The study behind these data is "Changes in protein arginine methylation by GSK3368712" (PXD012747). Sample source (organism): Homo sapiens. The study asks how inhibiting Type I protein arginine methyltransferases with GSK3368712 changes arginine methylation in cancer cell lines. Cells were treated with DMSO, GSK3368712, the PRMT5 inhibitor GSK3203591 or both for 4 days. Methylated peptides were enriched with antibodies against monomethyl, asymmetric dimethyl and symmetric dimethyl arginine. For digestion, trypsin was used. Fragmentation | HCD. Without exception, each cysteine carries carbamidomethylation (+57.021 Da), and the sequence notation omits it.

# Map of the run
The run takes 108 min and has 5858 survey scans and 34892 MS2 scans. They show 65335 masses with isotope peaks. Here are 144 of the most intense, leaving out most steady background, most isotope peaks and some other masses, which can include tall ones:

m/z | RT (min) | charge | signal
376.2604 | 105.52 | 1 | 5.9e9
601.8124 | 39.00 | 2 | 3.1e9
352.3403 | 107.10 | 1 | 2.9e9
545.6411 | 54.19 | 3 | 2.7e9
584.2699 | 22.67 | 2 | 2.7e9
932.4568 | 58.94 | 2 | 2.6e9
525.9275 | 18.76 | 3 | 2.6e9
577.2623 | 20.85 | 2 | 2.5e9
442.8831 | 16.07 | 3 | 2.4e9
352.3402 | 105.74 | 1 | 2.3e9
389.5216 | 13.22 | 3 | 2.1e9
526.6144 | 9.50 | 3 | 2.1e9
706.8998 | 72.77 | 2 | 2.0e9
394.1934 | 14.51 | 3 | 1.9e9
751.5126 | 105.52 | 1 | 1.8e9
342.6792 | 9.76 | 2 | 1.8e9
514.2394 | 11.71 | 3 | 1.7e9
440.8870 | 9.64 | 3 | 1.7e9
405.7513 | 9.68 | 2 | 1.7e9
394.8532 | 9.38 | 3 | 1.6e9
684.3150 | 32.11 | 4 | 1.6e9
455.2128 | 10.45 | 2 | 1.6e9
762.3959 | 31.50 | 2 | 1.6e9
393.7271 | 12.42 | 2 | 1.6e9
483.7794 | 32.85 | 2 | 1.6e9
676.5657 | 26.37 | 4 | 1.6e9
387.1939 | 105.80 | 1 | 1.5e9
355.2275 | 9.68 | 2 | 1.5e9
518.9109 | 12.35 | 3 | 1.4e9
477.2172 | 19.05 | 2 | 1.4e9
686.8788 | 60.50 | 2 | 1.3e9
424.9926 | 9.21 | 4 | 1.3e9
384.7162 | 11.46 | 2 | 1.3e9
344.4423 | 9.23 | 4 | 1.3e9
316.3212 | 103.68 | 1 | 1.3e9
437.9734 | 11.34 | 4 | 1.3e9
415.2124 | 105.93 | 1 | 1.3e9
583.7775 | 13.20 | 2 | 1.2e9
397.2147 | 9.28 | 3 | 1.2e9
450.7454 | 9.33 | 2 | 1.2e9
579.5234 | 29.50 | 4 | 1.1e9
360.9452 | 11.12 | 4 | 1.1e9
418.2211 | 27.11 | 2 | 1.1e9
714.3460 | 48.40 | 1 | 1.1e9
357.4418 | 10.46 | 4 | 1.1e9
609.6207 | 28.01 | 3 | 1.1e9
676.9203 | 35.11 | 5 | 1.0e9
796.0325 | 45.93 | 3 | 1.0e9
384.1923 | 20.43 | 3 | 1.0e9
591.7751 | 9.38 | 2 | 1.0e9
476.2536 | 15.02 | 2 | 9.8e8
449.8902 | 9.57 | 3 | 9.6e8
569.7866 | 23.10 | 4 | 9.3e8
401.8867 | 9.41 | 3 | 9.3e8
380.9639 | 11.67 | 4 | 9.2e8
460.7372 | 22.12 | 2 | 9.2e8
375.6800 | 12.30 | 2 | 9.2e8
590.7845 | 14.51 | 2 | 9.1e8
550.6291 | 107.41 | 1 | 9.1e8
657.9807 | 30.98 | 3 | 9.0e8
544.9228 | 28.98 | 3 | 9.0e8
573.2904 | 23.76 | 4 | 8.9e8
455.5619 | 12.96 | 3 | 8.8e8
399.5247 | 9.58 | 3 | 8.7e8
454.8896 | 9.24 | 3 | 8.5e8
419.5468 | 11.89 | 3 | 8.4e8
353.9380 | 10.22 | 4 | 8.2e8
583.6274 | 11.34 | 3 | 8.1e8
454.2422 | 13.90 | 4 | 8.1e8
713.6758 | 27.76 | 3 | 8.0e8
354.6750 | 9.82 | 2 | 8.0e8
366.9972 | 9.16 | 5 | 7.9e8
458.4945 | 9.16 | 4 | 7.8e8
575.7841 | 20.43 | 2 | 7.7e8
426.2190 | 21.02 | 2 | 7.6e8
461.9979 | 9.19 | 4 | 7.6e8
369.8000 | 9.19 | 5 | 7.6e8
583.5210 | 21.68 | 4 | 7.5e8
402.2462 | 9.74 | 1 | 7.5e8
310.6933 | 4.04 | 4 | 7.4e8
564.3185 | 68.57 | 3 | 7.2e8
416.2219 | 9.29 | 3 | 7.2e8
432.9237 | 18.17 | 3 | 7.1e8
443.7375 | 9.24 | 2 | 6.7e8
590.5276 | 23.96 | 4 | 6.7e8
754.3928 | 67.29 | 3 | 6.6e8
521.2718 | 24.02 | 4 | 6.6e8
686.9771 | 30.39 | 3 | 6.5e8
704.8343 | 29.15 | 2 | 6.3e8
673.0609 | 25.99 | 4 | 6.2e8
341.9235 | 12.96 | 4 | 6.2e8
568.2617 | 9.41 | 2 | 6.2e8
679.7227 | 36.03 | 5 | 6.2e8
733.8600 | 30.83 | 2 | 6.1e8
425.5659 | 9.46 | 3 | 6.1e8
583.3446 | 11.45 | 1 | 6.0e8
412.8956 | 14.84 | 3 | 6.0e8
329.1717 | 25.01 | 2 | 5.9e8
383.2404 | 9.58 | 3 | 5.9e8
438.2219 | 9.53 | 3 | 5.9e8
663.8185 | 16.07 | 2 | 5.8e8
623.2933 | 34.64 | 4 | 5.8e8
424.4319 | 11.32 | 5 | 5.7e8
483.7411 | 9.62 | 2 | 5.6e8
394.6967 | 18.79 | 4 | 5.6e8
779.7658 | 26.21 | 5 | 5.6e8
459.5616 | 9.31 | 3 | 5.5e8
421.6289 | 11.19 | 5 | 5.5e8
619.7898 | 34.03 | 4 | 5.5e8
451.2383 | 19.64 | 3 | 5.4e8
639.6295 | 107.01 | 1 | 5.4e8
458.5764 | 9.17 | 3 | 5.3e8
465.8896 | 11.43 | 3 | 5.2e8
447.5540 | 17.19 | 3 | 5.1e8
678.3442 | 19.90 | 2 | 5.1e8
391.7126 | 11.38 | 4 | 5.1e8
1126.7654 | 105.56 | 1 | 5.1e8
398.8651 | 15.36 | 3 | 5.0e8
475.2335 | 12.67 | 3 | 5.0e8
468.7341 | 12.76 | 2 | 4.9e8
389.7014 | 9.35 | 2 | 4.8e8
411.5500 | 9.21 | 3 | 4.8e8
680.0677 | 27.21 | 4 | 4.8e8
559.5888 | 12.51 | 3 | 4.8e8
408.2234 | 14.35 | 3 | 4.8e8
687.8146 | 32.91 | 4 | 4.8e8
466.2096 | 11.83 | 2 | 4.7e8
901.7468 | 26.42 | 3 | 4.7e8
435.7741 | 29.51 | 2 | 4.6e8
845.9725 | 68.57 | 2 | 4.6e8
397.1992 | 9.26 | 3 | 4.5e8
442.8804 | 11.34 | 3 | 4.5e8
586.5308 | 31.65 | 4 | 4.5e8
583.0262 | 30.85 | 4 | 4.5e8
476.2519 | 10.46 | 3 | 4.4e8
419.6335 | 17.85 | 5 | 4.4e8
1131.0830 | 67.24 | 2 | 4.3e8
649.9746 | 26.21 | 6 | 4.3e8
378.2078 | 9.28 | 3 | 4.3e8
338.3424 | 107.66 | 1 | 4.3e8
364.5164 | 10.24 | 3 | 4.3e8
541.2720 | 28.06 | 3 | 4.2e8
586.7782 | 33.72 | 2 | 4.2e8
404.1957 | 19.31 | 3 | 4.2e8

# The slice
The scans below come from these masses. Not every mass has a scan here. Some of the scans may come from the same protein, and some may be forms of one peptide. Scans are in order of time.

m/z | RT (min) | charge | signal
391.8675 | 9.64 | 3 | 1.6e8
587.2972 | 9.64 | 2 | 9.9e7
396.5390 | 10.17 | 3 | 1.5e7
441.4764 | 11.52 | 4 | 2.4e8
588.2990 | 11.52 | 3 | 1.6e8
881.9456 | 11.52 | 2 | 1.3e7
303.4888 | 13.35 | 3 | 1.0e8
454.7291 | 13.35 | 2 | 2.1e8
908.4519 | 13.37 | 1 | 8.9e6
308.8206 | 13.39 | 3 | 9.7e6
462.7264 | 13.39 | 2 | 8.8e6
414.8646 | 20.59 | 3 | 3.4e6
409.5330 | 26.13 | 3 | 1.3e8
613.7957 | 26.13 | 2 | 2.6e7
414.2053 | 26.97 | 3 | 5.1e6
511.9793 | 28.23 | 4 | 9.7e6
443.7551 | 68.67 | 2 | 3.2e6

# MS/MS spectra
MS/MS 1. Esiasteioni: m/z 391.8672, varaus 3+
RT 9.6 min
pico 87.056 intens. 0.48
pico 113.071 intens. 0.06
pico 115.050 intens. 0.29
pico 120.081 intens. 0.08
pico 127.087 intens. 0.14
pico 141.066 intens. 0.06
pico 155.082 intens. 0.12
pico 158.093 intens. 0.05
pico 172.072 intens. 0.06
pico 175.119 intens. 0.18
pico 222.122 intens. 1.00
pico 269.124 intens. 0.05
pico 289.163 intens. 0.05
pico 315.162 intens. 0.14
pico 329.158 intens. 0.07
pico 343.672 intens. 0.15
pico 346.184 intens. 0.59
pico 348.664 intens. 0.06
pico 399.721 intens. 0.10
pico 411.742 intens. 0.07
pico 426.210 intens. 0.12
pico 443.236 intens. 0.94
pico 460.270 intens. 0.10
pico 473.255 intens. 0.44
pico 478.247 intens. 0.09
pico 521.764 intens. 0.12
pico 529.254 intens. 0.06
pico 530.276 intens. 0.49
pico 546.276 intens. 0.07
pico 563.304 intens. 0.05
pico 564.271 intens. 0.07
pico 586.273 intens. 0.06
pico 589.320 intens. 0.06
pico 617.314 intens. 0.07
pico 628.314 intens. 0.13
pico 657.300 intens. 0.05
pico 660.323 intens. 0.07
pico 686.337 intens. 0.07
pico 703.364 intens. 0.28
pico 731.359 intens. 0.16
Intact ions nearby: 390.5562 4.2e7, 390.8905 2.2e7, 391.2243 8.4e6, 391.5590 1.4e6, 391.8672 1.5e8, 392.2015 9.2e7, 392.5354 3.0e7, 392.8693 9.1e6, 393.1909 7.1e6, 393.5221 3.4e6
Shortlist: {"GGNFR(me)GGAPGNR": "almost certain, 99%"}
Ions assigned: 222.122 (y4++), 443.236 (y4+), 346.184 (y3+), 530.276 (y10++), 87.056 (a2+), 473.255 (y9++), 115.050 (b2+), 703.364 (a8+), 175.119 (y1+), 731.359 (b8+), 127.087 (PG-CO internal), 628.314 (y7+), 155.082 (PG internal), 426.210 (y4-NH3+), 521.764 (y10-NH3++), 399.721 (y8++), 120.081 (imm(F)), 329.158 (y3-NH3+), 660.323 (b7+), 546.276 (b5+), 529.254 (b5-NH3+), 586.273 (b6-NH3+), 172.072 (GN internal), 158.093 (y1-NH3+), 269.124 (PGN internal), 289.163 (y2+)

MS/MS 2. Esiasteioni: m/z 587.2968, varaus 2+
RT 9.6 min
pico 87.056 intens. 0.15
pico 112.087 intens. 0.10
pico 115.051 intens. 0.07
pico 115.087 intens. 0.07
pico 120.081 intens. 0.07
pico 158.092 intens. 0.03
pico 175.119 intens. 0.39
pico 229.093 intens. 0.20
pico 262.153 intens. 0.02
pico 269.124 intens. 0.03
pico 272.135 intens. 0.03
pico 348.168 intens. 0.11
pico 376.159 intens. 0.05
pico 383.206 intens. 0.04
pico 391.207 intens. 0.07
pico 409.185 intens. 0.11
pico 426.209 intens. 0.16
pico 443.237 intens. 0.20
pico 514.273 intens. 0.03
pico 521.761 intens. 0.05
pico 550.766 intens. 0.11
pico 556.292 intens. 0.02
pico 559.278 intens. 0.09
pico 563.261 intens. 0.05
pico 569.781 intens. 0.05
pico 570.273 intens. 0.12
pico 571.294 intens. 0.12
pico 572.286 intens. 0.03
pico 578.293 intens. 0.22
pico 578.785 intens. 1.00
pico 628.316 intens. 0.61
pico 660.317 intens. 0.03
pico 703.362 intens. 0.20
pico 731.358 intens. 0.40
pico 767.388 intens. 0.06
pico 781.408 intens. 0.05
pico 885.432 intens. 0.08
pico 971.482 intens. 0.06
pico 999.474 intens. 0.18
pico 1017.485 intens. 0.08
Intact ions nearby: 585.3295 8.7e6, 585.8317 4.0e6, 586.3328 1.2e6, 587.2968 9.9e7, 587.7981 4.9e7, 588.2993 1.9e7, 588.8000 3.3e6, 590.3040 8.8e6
Same neutral mass as scan 1, in a different charge state and at about the same time. Shared peaks include scan 1's b2+, b7+, b8+, y1+, y4+ and y7+.
Shortlist: {"GGNFR(me)GGAPGNR": "almost certain, 99%"}
Ions assigned: 578.785 (p-NH3++), 628.316 (y7+), 731.358 (b8+), 175.119 (y1+), 578.293 (p-H2O++), 443.237 (y4+), 703.362 (a8+), 229.093 (b3+), 999.474 (b11+), 426.209 (y4-NH3+), 87.056 (a2+), 571.294 (y6+), 348.168 (a4+), 112.087 (imm(R-NH3)), 885.432 (b10+), 120.081 (imm(F)), 115.051 (b2+), 391.207 (y8-NH3++), 971.482 (a11+), 376.159 (b4+), 521.761 (y10-NH3++), 781.408 (y8-NH3+), 158.092 (y1-NH3+), 660.317 (b7+), 272.135 (y2-NH3+), 514.273 (y5+), 269.124 (PGN internal)

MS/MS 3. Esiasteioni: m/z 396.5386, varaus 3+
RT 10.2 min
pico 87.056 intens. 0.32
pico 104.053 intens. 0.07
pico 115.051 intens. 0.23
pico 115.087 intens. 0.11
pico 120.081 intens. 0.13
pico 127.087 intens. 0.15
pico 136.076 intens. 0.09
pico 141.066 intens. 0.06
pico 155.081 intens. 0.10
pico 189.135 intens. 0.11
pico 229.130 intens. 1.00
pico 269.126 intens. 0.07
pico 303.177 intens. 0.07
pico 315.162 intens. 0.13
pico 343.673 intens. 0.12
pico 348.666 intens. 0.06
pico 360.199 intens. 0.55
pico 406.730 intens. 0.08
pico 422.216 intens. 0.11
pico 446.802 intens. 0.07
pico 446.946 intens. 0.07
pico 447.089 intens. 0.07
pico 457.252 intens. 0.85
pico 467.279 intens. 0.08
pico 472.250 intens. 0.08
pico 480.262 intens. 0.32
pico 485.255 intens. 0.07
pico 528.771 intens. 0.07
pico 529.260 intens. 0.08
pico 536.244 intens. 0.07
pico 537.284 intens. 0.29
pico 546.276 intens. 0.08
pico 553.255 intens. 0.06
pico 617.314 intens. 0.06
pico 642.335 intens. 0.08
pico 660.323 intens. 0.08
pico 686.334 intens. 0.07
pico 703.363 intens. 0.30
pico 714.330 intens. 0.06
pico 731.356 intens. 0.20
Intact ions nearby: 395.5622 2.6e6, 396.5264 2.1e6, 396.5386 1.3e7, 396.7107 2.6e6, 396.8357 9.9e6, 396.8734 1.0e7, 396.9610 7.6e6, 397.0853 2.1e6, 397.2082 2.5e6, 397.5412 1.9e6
Compared with scan 1, this peptide measures about 14.01 Da heavier. The peaks in common include scan 1's b2+, b5+, b7+ and b8+. Shifted by that mass, divided by the ion's charge: scan 1's y1+ to 189.135, y2+ to 303.177, y3+ to 360.199, y4+ to 457.252, y4++ to 229.130.
Shortlist: {"GGNFR(me)GGAPGNR(me)": "highly likely, 90%"}
Ions assigned: 229.130 (y4++), 457.252 (y4+), 360.199 (y3+), 480.262 (y9++), 87.056 (a2+), 703.363 (a8+), 537.284 (y10++), 115.051 (b2+), 731.356 (b8+), 127.087 (PG-CO internal), 120.081 (imm(F)), 189.135 (y1+), 155.081 (PG internal), 546.276 (b5+), 406.730 (y8++), 660.323 (b7+), 642.335 (y7+), 528.771 (y10-NH3++), 303.177 (y2+), 269.126 (PGN internal), 714.330 (b8-NH3+)

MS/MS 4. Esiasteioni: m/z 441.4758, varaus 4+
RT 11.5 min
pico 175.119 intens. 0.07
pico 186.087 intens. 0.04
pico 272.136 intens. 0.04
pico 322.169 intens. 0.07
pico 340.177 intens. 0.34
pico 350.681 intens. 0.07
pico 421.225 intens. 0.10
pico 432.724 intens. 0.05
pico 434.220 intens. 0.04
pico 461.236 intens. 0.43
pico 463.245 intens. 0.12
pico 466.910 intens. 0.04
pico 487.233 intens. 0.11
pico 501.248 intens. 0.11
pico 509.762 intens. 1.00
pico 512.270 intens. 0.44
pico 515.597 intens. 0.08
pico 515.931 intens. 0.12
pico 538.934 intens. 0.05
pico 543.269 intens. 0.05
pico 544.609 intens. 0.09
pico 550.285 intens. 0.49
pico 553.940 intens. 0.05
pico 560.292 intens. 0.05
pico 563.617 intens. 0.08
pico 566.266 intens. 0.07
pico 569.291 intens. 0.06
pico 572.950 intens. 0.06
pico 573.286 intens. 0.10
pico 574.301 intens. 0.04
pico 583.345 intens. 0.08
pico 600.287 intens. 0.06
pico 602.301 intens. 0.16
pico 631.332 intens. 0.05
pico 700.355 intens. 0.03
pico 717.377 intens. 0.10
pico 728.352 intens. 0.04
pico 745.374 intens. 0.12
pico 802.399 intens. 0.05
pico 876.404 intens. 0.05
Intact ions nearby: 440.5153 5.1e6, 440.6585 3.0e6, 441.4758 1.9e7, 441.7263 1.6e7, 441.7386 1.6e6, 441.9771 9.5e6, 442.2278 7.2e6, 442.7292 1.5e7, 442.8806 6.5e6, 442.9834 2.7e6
Shortlist: {"GGNFR(me2)GGAPGNR(me2)GGYNR": "highly likely, 85%"}
Ions assigned: 509.762 (y9++), 550.285 (y15+++), 512.270 (y14+++), 461.236 (y8++), 340.177 (y9+++), 602.301 (y12++), 745.374 (b8+), 463.245 (y13+++), 501.248 (y9-NH3++), 717.377 (a8+), 566.266 (y5+), 175.119 (y1+), 569.291 (y16+++), 600.287 (b6-NH3+), 543.269 (b5-NH3+), 560.292 (b5+), 432.724 (y7++), 186.087 (GGA internal), 272.136 (y2-NH3+), 728.352 (b8-NH3+)

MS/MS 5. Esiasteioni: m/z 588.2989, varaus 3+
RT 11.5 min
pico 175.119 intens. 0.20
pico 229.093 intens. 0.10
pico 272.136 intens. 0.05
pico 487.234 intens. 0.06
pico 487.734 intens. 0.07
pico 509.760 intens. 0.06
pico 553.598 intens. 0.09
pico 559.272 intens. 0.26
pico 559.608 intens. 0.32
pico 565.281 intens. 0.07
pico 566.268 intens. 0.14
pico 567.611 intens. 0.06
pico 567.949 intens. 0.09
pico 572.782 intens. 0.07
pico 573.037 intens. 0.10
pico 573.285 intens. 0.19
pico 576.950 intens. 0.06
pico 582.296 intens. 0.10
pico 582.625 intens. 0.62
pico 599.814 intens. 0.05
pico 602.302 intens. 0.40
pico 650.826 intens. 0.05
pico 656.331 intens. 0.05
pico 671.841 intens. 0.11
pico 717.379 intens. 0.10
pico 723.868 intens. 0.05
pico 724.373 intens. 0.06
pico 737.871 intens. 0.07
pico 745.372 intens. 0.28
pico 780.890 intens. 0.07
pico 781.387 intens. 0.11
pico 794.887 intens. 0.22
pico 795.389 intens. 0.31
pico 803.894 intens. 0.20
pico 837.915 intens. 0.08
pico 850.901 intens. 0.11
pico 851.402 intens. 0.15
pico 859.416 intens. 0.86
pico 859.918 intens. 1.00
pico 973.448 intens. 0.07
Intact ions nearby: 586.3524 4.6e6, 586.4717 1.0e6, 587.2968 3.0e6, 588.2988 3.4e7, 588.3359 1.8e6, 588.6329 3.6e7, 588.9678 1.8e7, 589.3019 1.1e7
Shortlist: {"GGNFR(me2)GGAPGNR(me2)GGYNR": "about even, 40%"}
Ions assigned: 582.625 (p-NH3+++), 602.302 (y12++), 795.389 (b16++ isotope), 745.372 (b8+), 794.887 (b16++), 175.119 (y1+), 566.268 (y5+), 717.379 (a8+), 582.296 (p-H2O+++), 229.093 (b3+), 565.281 (y11-NH3++), 737.871 (b15++), 509.760 (y9++), 656.331 (b14++), 272.136 (y2-NH3+)

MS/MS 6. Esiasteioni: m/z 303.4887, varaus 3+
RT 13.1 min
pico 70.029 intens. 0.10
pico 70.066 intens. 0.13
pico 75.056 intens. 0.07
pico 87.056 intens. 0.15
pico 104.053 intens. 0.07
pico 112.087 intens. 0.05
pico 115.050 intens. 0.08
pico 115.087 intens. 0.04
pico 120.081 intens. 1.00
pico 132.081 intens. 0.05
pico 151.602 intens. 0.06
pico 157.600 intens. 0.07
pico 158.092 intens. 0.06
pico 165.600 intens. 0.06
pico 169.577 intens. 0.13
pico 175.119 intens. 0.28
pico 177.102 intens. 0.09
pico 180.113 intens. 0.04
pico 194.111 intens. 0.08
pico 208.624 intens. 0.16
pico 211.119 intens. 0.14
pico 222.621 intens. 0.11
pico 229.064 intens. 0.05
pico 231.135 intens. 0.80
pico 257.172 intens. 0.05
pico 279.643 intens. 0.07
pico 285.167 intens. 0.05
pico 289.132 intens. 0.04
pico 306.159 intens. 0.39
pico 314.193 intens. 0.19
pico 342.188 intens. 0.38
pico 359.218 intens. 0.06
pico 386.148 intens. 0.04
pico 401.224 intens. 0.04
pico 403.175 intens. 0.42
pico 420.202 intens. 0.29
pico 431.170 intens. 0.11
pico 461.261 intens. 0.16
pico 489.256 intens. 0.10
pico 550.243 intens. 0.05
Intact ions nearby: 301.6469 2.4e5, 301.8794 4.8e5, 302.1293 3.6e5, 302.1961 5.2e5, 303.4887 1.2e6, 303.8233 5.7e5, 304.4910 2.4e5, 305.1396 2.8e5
Shortlist: {"GR(me)GGFNMR": "almost certain, 99%"}
Ions assigned: 120.081 (imm(F)), 403.175 (y3-NH3+), 306.159 (y2+), 342.188 (b4+), 420.202 (y3+), 175.119 (y1+), 314.193 (a4+), 461.261 (a5+), 87.056 (imm(N)), 211.119 (b2-NH3+), 489.256 (b5+), 115.050 (GG internal), 104.053 (imm(M)), 158.092 (y1-NH3+), 285.167 (b3+), 257.172 (a3+), 550.243 (y4-NH3+), 112.087 (imm(R-NH3)), 289.132 (y2-NH3+)

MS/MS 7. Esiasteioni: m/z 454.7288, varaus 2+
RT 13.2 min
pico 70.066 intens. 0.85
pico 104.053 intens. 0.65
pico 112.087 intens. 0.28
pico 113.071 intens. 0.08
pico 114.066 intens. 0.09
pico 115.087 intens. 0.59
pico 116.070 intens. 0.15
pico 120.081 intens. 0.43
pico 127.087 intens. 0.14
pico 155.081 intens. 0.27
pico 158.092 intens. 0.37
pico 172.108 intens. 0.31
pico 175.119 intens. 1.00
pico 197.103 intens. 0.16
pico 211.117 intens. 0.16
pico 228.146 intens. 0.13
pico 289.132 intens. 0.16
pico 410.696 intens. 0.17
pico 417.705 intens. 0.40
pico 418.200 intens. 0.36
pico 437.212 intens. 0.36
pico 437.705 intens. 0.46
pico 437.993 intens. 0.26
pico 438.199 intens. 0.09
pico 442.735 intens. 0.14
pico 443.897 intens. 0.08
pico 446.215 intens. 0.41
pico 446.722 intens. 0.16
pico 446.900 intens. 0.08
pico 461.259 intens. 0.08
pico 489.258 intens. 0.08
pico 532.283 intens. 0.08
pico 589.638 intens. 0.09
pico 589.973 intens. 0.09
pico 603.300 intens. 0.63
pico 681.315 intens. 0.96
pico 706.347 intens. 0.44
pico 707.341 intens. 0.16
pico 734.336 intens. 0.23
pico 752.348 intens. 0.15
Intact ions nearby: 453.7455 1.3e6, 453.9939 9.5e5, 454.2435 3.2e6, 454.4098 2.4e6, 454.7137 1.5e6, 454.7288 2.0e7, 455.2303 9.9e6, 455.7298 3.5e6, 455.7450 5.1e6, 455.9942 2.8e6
Shortlist: {"GR(me)GGFNMR": "highly likely, 95%"}
Ions assigned: 175.119 (y1+), 681.315 (y6+), 104.053 (imm(M)), 603.300 (b6+), 706.347 (a7+), 120.081 (imm(F)), 446.215 (p-NH3++), 417.705 (y7-NH3++), 158.092 (y1-NH3+), 112.087 (imm(R-NH3)), 734.336 (b7+), 211.117 (b2-NH3+), 289.132 (y2-NH3+), 228.146 (b2+), 489.258 (b5+)

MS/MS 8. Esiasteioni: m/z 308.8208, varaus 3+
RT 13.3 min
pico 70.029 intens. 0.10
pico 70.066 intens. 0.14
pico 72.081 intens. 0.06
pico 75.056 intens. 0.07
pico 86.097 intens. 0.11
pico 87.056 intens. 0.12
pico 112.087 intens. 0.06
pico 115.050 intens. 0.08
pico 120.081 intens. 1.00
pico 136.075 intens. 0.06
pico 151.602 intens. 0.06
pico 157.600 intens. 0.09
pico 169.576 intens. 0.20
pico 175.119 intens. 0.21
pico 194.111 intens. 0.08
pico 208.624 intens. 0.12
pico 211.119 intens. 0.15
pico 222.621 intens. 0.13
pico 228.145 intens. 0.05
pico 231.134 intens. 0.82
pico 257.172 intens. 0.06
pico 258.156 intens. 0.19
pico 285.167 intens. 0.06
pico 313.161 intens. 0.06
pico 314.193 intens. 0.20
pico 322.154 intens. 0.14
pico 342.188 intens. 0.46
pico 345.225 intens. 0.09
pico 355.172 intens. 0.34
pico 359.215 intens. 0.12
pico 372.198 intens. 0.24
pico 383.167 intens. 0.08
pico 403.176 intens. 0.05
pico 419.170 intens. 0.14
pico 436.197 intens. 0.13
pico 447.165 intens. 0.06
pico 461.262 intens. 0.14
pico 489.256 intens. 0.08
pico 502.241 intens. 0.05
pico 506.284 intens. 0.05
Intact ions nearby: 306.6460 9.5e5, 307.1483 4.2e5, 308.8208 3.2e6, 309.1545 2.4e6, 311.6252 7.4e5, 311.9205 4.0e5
Relative to scan 6, this peptide measures about 16.00 Da heavier. The peaks in common include scan 6's b3+, b4+, b5+ and y1+. Shifted by that mass: that scan's y2+ to 322.154, y3+ to 436.197.
Shortlist: {"GR(me)GGFNM(ox)R": "almost certain, 99%"}
Ions assigned: 120.081 (imm(F)), 342.188 (b4+), 372.198 (y3-CH4SO+), 175.119 (y1+), 314.193 (a4+), 258.156 (y2-CH4SO+), 211.119 (b2-NH3+), 419.170 (y3-NH3+), 461.262 (a5+), 322.154 (y2+), 436.197 (y3+), 87.056 (imm(N)), 489.256 (b5+), 285.167 (b3+), 257.172 (a3+), 112.087 (imm(R-NH3)), 228.145 (b2+)

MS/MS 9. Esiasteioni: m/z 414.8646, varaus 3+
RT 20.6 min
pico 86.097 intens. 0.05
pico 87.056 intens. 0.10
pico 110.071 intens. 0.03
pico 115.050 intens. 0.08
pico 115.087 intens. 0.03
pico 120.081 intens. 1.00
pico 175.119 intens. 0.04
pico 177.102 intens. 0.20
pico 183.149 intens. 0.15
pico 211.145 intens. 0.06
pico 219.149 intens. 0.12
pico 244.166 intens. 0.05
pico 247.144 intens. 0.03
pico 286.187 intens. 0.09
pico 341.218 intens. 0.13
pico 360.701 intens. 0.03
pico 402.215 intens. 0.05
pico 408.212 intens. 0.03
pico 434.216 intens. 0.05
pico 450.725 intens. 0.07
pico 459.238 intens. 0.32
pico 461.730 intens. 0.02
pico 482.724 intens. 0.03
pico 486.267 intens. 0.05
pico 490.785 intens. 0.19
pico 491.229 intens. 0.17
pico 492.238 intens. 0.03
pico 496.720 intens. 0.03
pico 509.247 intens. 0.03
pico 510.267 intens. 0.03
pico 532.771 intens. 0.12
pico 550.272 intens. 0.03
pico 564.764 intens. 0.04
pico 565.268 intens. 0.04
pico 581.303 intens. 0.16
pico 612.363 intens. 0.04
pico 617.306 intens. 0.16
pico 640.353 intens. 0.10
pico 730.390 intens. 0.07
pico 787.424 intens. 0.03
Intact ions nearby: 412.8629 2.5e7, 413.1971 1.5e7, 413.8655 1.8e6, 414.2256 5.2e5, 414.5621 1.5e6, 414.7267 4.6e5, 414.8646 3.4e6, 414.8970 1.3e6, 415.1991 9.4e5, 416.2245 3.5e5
Shortlist: {"GGFNM(ox)R(me)GGNFR": "almost certain, 99%"}
Ions assigned: 120.081 (imm(F)), 459.238 (y8-CH4SO++), 491.229 (y8++), 532.771 (y9-CH4SO++), 87.056 (a2+), 115.050 (b2+), 402.215 (y7-CH4SO++), 434.216 (y7++), 565.268 (y9++ isotope), 564.764 (y9++), 175.119 (y1+), 550.272 (y5+), 482.724 (y8-NH3++), 360.701 (y6++)

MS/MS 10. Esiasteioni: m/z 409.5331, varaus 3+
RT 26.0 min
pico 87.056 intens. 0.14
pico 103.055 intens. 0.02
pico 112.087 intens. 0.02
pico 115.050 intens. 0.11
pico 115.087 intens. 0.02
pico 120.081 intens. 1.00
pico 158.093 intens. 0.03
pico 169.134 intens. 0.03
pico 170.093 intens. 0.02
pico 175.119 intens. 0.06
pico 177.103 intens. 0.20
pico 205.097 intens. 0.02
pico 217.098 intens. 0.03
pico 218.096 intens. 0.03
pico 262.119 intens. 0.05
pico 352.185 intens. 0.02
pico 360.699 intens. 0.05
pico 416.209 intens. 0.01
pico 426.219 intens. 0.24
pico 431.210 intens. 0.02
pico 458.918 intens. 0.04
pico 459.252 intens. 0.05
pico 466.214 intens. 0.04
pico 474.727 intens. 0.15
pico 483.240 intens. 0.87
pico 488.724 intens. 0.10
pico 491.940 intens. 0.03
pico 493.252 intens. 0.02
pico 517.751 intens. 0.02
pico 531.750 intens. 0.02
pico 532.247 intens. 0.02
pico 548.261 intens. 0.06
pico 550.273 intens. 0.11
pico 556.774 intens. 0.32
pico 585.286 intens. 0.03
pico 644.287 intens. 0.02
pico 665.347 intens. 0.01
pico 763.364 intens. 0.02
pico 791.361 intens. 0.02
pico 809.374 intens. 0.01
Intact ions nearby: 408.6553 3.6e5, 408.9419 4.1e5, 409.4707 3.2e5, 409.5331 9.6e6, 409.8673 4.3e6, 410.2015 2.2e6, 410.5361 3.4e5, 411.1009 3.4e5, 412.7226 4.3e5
Against scan 9, this peptide measures about 15.99 Da lighter. Recurring here: that scan's b2+, y1+, y5+ and y6++. Moved by the same mass, divided by the ion's charge: that scan's y7++ to 426.219, y8++ to 483.240, y9++ to 556.774.
Shortlist: {"GGFNMR(me)GGNFR": "almost certain, 99%"}
Ions assigned: 120.081 (imm(F)), 483.240 (y8++), 556.774 (y9++), 426.219 (y7++), 177.103 (GF-CO internal), 474.727 (y8-NH3++), 87.056 (a2+), 115.050 (b2+), 550.273 (y5+), 548.261 (y9-NH3++), 175.119 (y1+), 360.699 (y6++), 262.119 (b3+), 585.286 (y10++), 158.093 (y1-NH3+), 352.185 (y6-NH3++), 791.361 (b8+), 205.097 (GF internal), 112.087 (imm(R-NH3)), 763.364 (a8+), 493.252 (y4+), 416.209 (NMR(me) internal)

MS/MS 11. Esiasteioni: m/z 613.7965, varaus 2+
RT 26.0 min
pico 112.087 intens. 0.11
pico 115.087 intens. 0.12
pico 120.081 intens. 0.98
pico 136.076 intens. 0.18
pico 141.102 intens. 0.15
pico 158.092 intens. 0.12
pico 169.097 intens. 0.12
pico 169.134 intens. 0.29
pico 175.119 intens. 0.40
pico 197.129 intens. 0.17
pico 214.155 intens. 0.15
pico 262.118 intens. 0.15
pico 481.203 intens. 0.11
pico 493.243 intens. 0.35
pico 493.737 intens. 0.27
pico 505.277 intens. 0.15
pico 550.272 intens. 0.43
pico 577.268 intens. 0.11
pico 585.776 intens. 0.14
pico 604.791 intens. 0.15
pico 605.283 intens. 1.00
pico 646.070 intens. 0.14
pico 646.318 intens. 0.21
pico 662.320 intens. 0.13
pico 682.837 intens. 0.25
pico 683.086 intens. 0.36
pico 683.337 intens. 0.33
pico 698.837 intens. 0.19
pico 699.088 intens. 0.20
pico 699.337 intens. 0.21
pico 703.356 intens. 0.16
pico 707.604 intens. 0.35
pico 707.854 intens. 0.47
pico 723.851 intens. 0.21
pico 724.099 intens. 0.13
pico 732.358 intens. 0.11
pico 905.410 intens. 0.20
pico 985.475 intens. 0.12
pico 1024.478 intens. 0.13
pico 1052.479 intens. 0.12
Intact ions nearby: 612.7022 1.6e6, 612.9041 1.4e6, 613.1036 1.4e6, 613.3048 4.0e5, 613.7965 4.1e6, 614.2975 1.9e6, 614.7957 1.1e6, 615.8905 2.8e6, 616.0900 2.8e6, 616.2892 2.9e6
Same neutral mass as scan 10, at another charge and at about the same time. The peaks in common include that scan's b3+, y1+, y4+ and y5+.
Shortlist: {"GGFNMR(me)GGNFR": "almost certain, 99%"}
Ions assigned: 605.283 (p-NH3++), 120.081 (imm(F)), 550.272 (y5+), 175.119 (y1+), 493.243 (y4+), 905.410 (b9+), 703.356 (y6-NH3+), 262.118 (b3+), 604.791 (p-H2O++), 1024.478 (a10+), 158.092 (y1-NH3+), 1052.479 (b10+), 112.087 (imm(R-NH3))

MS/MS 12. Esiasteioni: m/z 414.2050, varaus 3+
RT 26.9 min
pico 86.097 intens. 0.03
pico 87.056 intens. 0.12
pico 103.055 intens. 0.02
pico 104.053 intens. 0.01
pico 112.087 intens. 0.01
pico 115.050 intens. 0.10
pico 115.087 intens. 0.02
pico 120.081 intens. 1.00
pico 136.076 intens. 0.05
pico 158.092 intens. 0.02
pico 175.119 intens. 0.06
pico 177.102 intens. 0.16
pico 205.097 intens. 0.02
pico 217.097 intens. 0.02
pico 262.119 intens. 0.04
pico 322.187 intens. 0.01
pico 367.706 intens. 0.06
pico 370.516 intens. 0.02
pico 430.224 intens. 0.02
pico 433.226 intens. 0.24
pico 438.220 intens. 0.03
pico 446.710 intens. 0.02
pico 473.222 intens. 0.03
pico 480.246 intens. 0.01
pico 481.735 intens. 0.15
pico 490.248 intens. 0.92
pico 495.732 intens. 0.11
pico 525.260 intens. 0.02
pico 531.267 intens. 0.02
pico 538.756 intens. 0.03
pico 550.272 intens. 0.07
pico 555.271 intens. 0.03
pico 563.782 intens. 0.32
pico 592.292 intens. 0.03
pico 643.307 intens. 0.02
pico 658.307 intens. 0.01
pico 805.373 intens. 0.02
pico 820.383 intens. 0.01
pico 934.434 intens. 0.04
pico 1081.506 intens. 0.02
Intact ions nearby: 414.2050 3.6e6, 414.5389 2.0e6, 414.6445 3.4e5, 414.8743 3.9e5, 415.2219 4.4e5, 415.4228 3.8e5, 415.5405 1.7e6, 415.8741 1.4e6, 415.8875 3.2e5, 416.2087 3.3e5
Compared with scan 11, this peptide measures about 14.01 Da heavier. Shared peaks include scan 11's b3+, y1+ and y5+.
Shortlist: {"GGFNMR(me2)GGNFR": "highly likely, 90%"}
Ions assigned: 120.081 (imm(F)), 490.248 (y8++), 563.782 (y9++), 433.226 (y7++), 177.102 (GF-CO internal), 481.735 (y8-NH3++), 87.056 (a2+), 115.050 (b2+), 550.272 (y5+), 175.119 (y1+), 367.706 (y6++), 262.119 (b3+), 555.271 (y9-NH3++), 592.292 (y10++), 205.097 (GF internal), 158.092 (y1-NH3+), 805.373 (b8+), 430.224 (NMR(me2) internal), 112.087 (imm(R-NH3)), 322.187 (y2+), 104.053 (imm(M))

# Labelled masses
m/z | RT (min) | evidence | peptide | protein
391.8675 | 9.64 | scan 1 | GGNFR(me)GGAPGNR | HNRNPU
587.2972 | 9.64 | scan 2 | GGNFR(me)GGAPGNR | HNRNPU
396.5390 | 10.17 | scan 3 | GGNFR(me)GGAPGNR(me) | HNRNPU
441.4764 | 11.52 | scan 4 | GGNFR(me2)GGAPGNR(me2)GGYNR | HNRNPU
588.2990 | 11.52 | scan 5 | GGNFR(me2)GGAPGNR(me2)GGYNR (only a guess) | HNRNPU, if the peptide is right
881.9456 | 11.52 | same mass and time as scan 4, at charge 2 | GGNFR(me2)GGAPGNR(me2)GGYNR | HNRNPU
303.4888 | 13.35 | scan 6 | GR(me)GGFNMR | HNRNPU
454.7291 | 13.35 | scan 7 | GR(me)GGFNMR | HNRNPU
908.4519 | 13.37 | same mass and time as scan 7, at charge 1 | GR(me)GGFNMR | HNRNPU
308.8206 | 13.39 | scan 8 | GR(me)GGFNM(ox)R | HNRNPU
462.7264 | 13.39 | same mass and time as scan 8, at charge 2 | GR(me)GGFNM(ox)R | HNRNPU
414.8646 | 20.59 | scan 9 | GGFNM(ox)R(me)GGNFR | HNRNPU
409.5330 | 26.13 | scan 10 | GGFNMR(me)GGNFR | HNRNPU
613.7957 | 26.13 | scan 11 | GGFNMR(me)GGNFR | HNRNPU
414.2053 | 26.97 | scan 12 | GGFNMR(me2)GGNFR | HNRNPU
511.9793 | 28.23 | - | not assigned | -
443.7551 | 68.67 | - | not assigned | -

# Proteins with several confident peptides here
- Scans 1, 2, 3, 4, 6, 7, 8, 9, 10, 11 and 12: 4 peptides of Heterogeneous nuclear ribonucleoprotein U (HNRNPU, Q00839). These scans cover residues 708-732 of its 825 residues. Scan 5 may belong here too.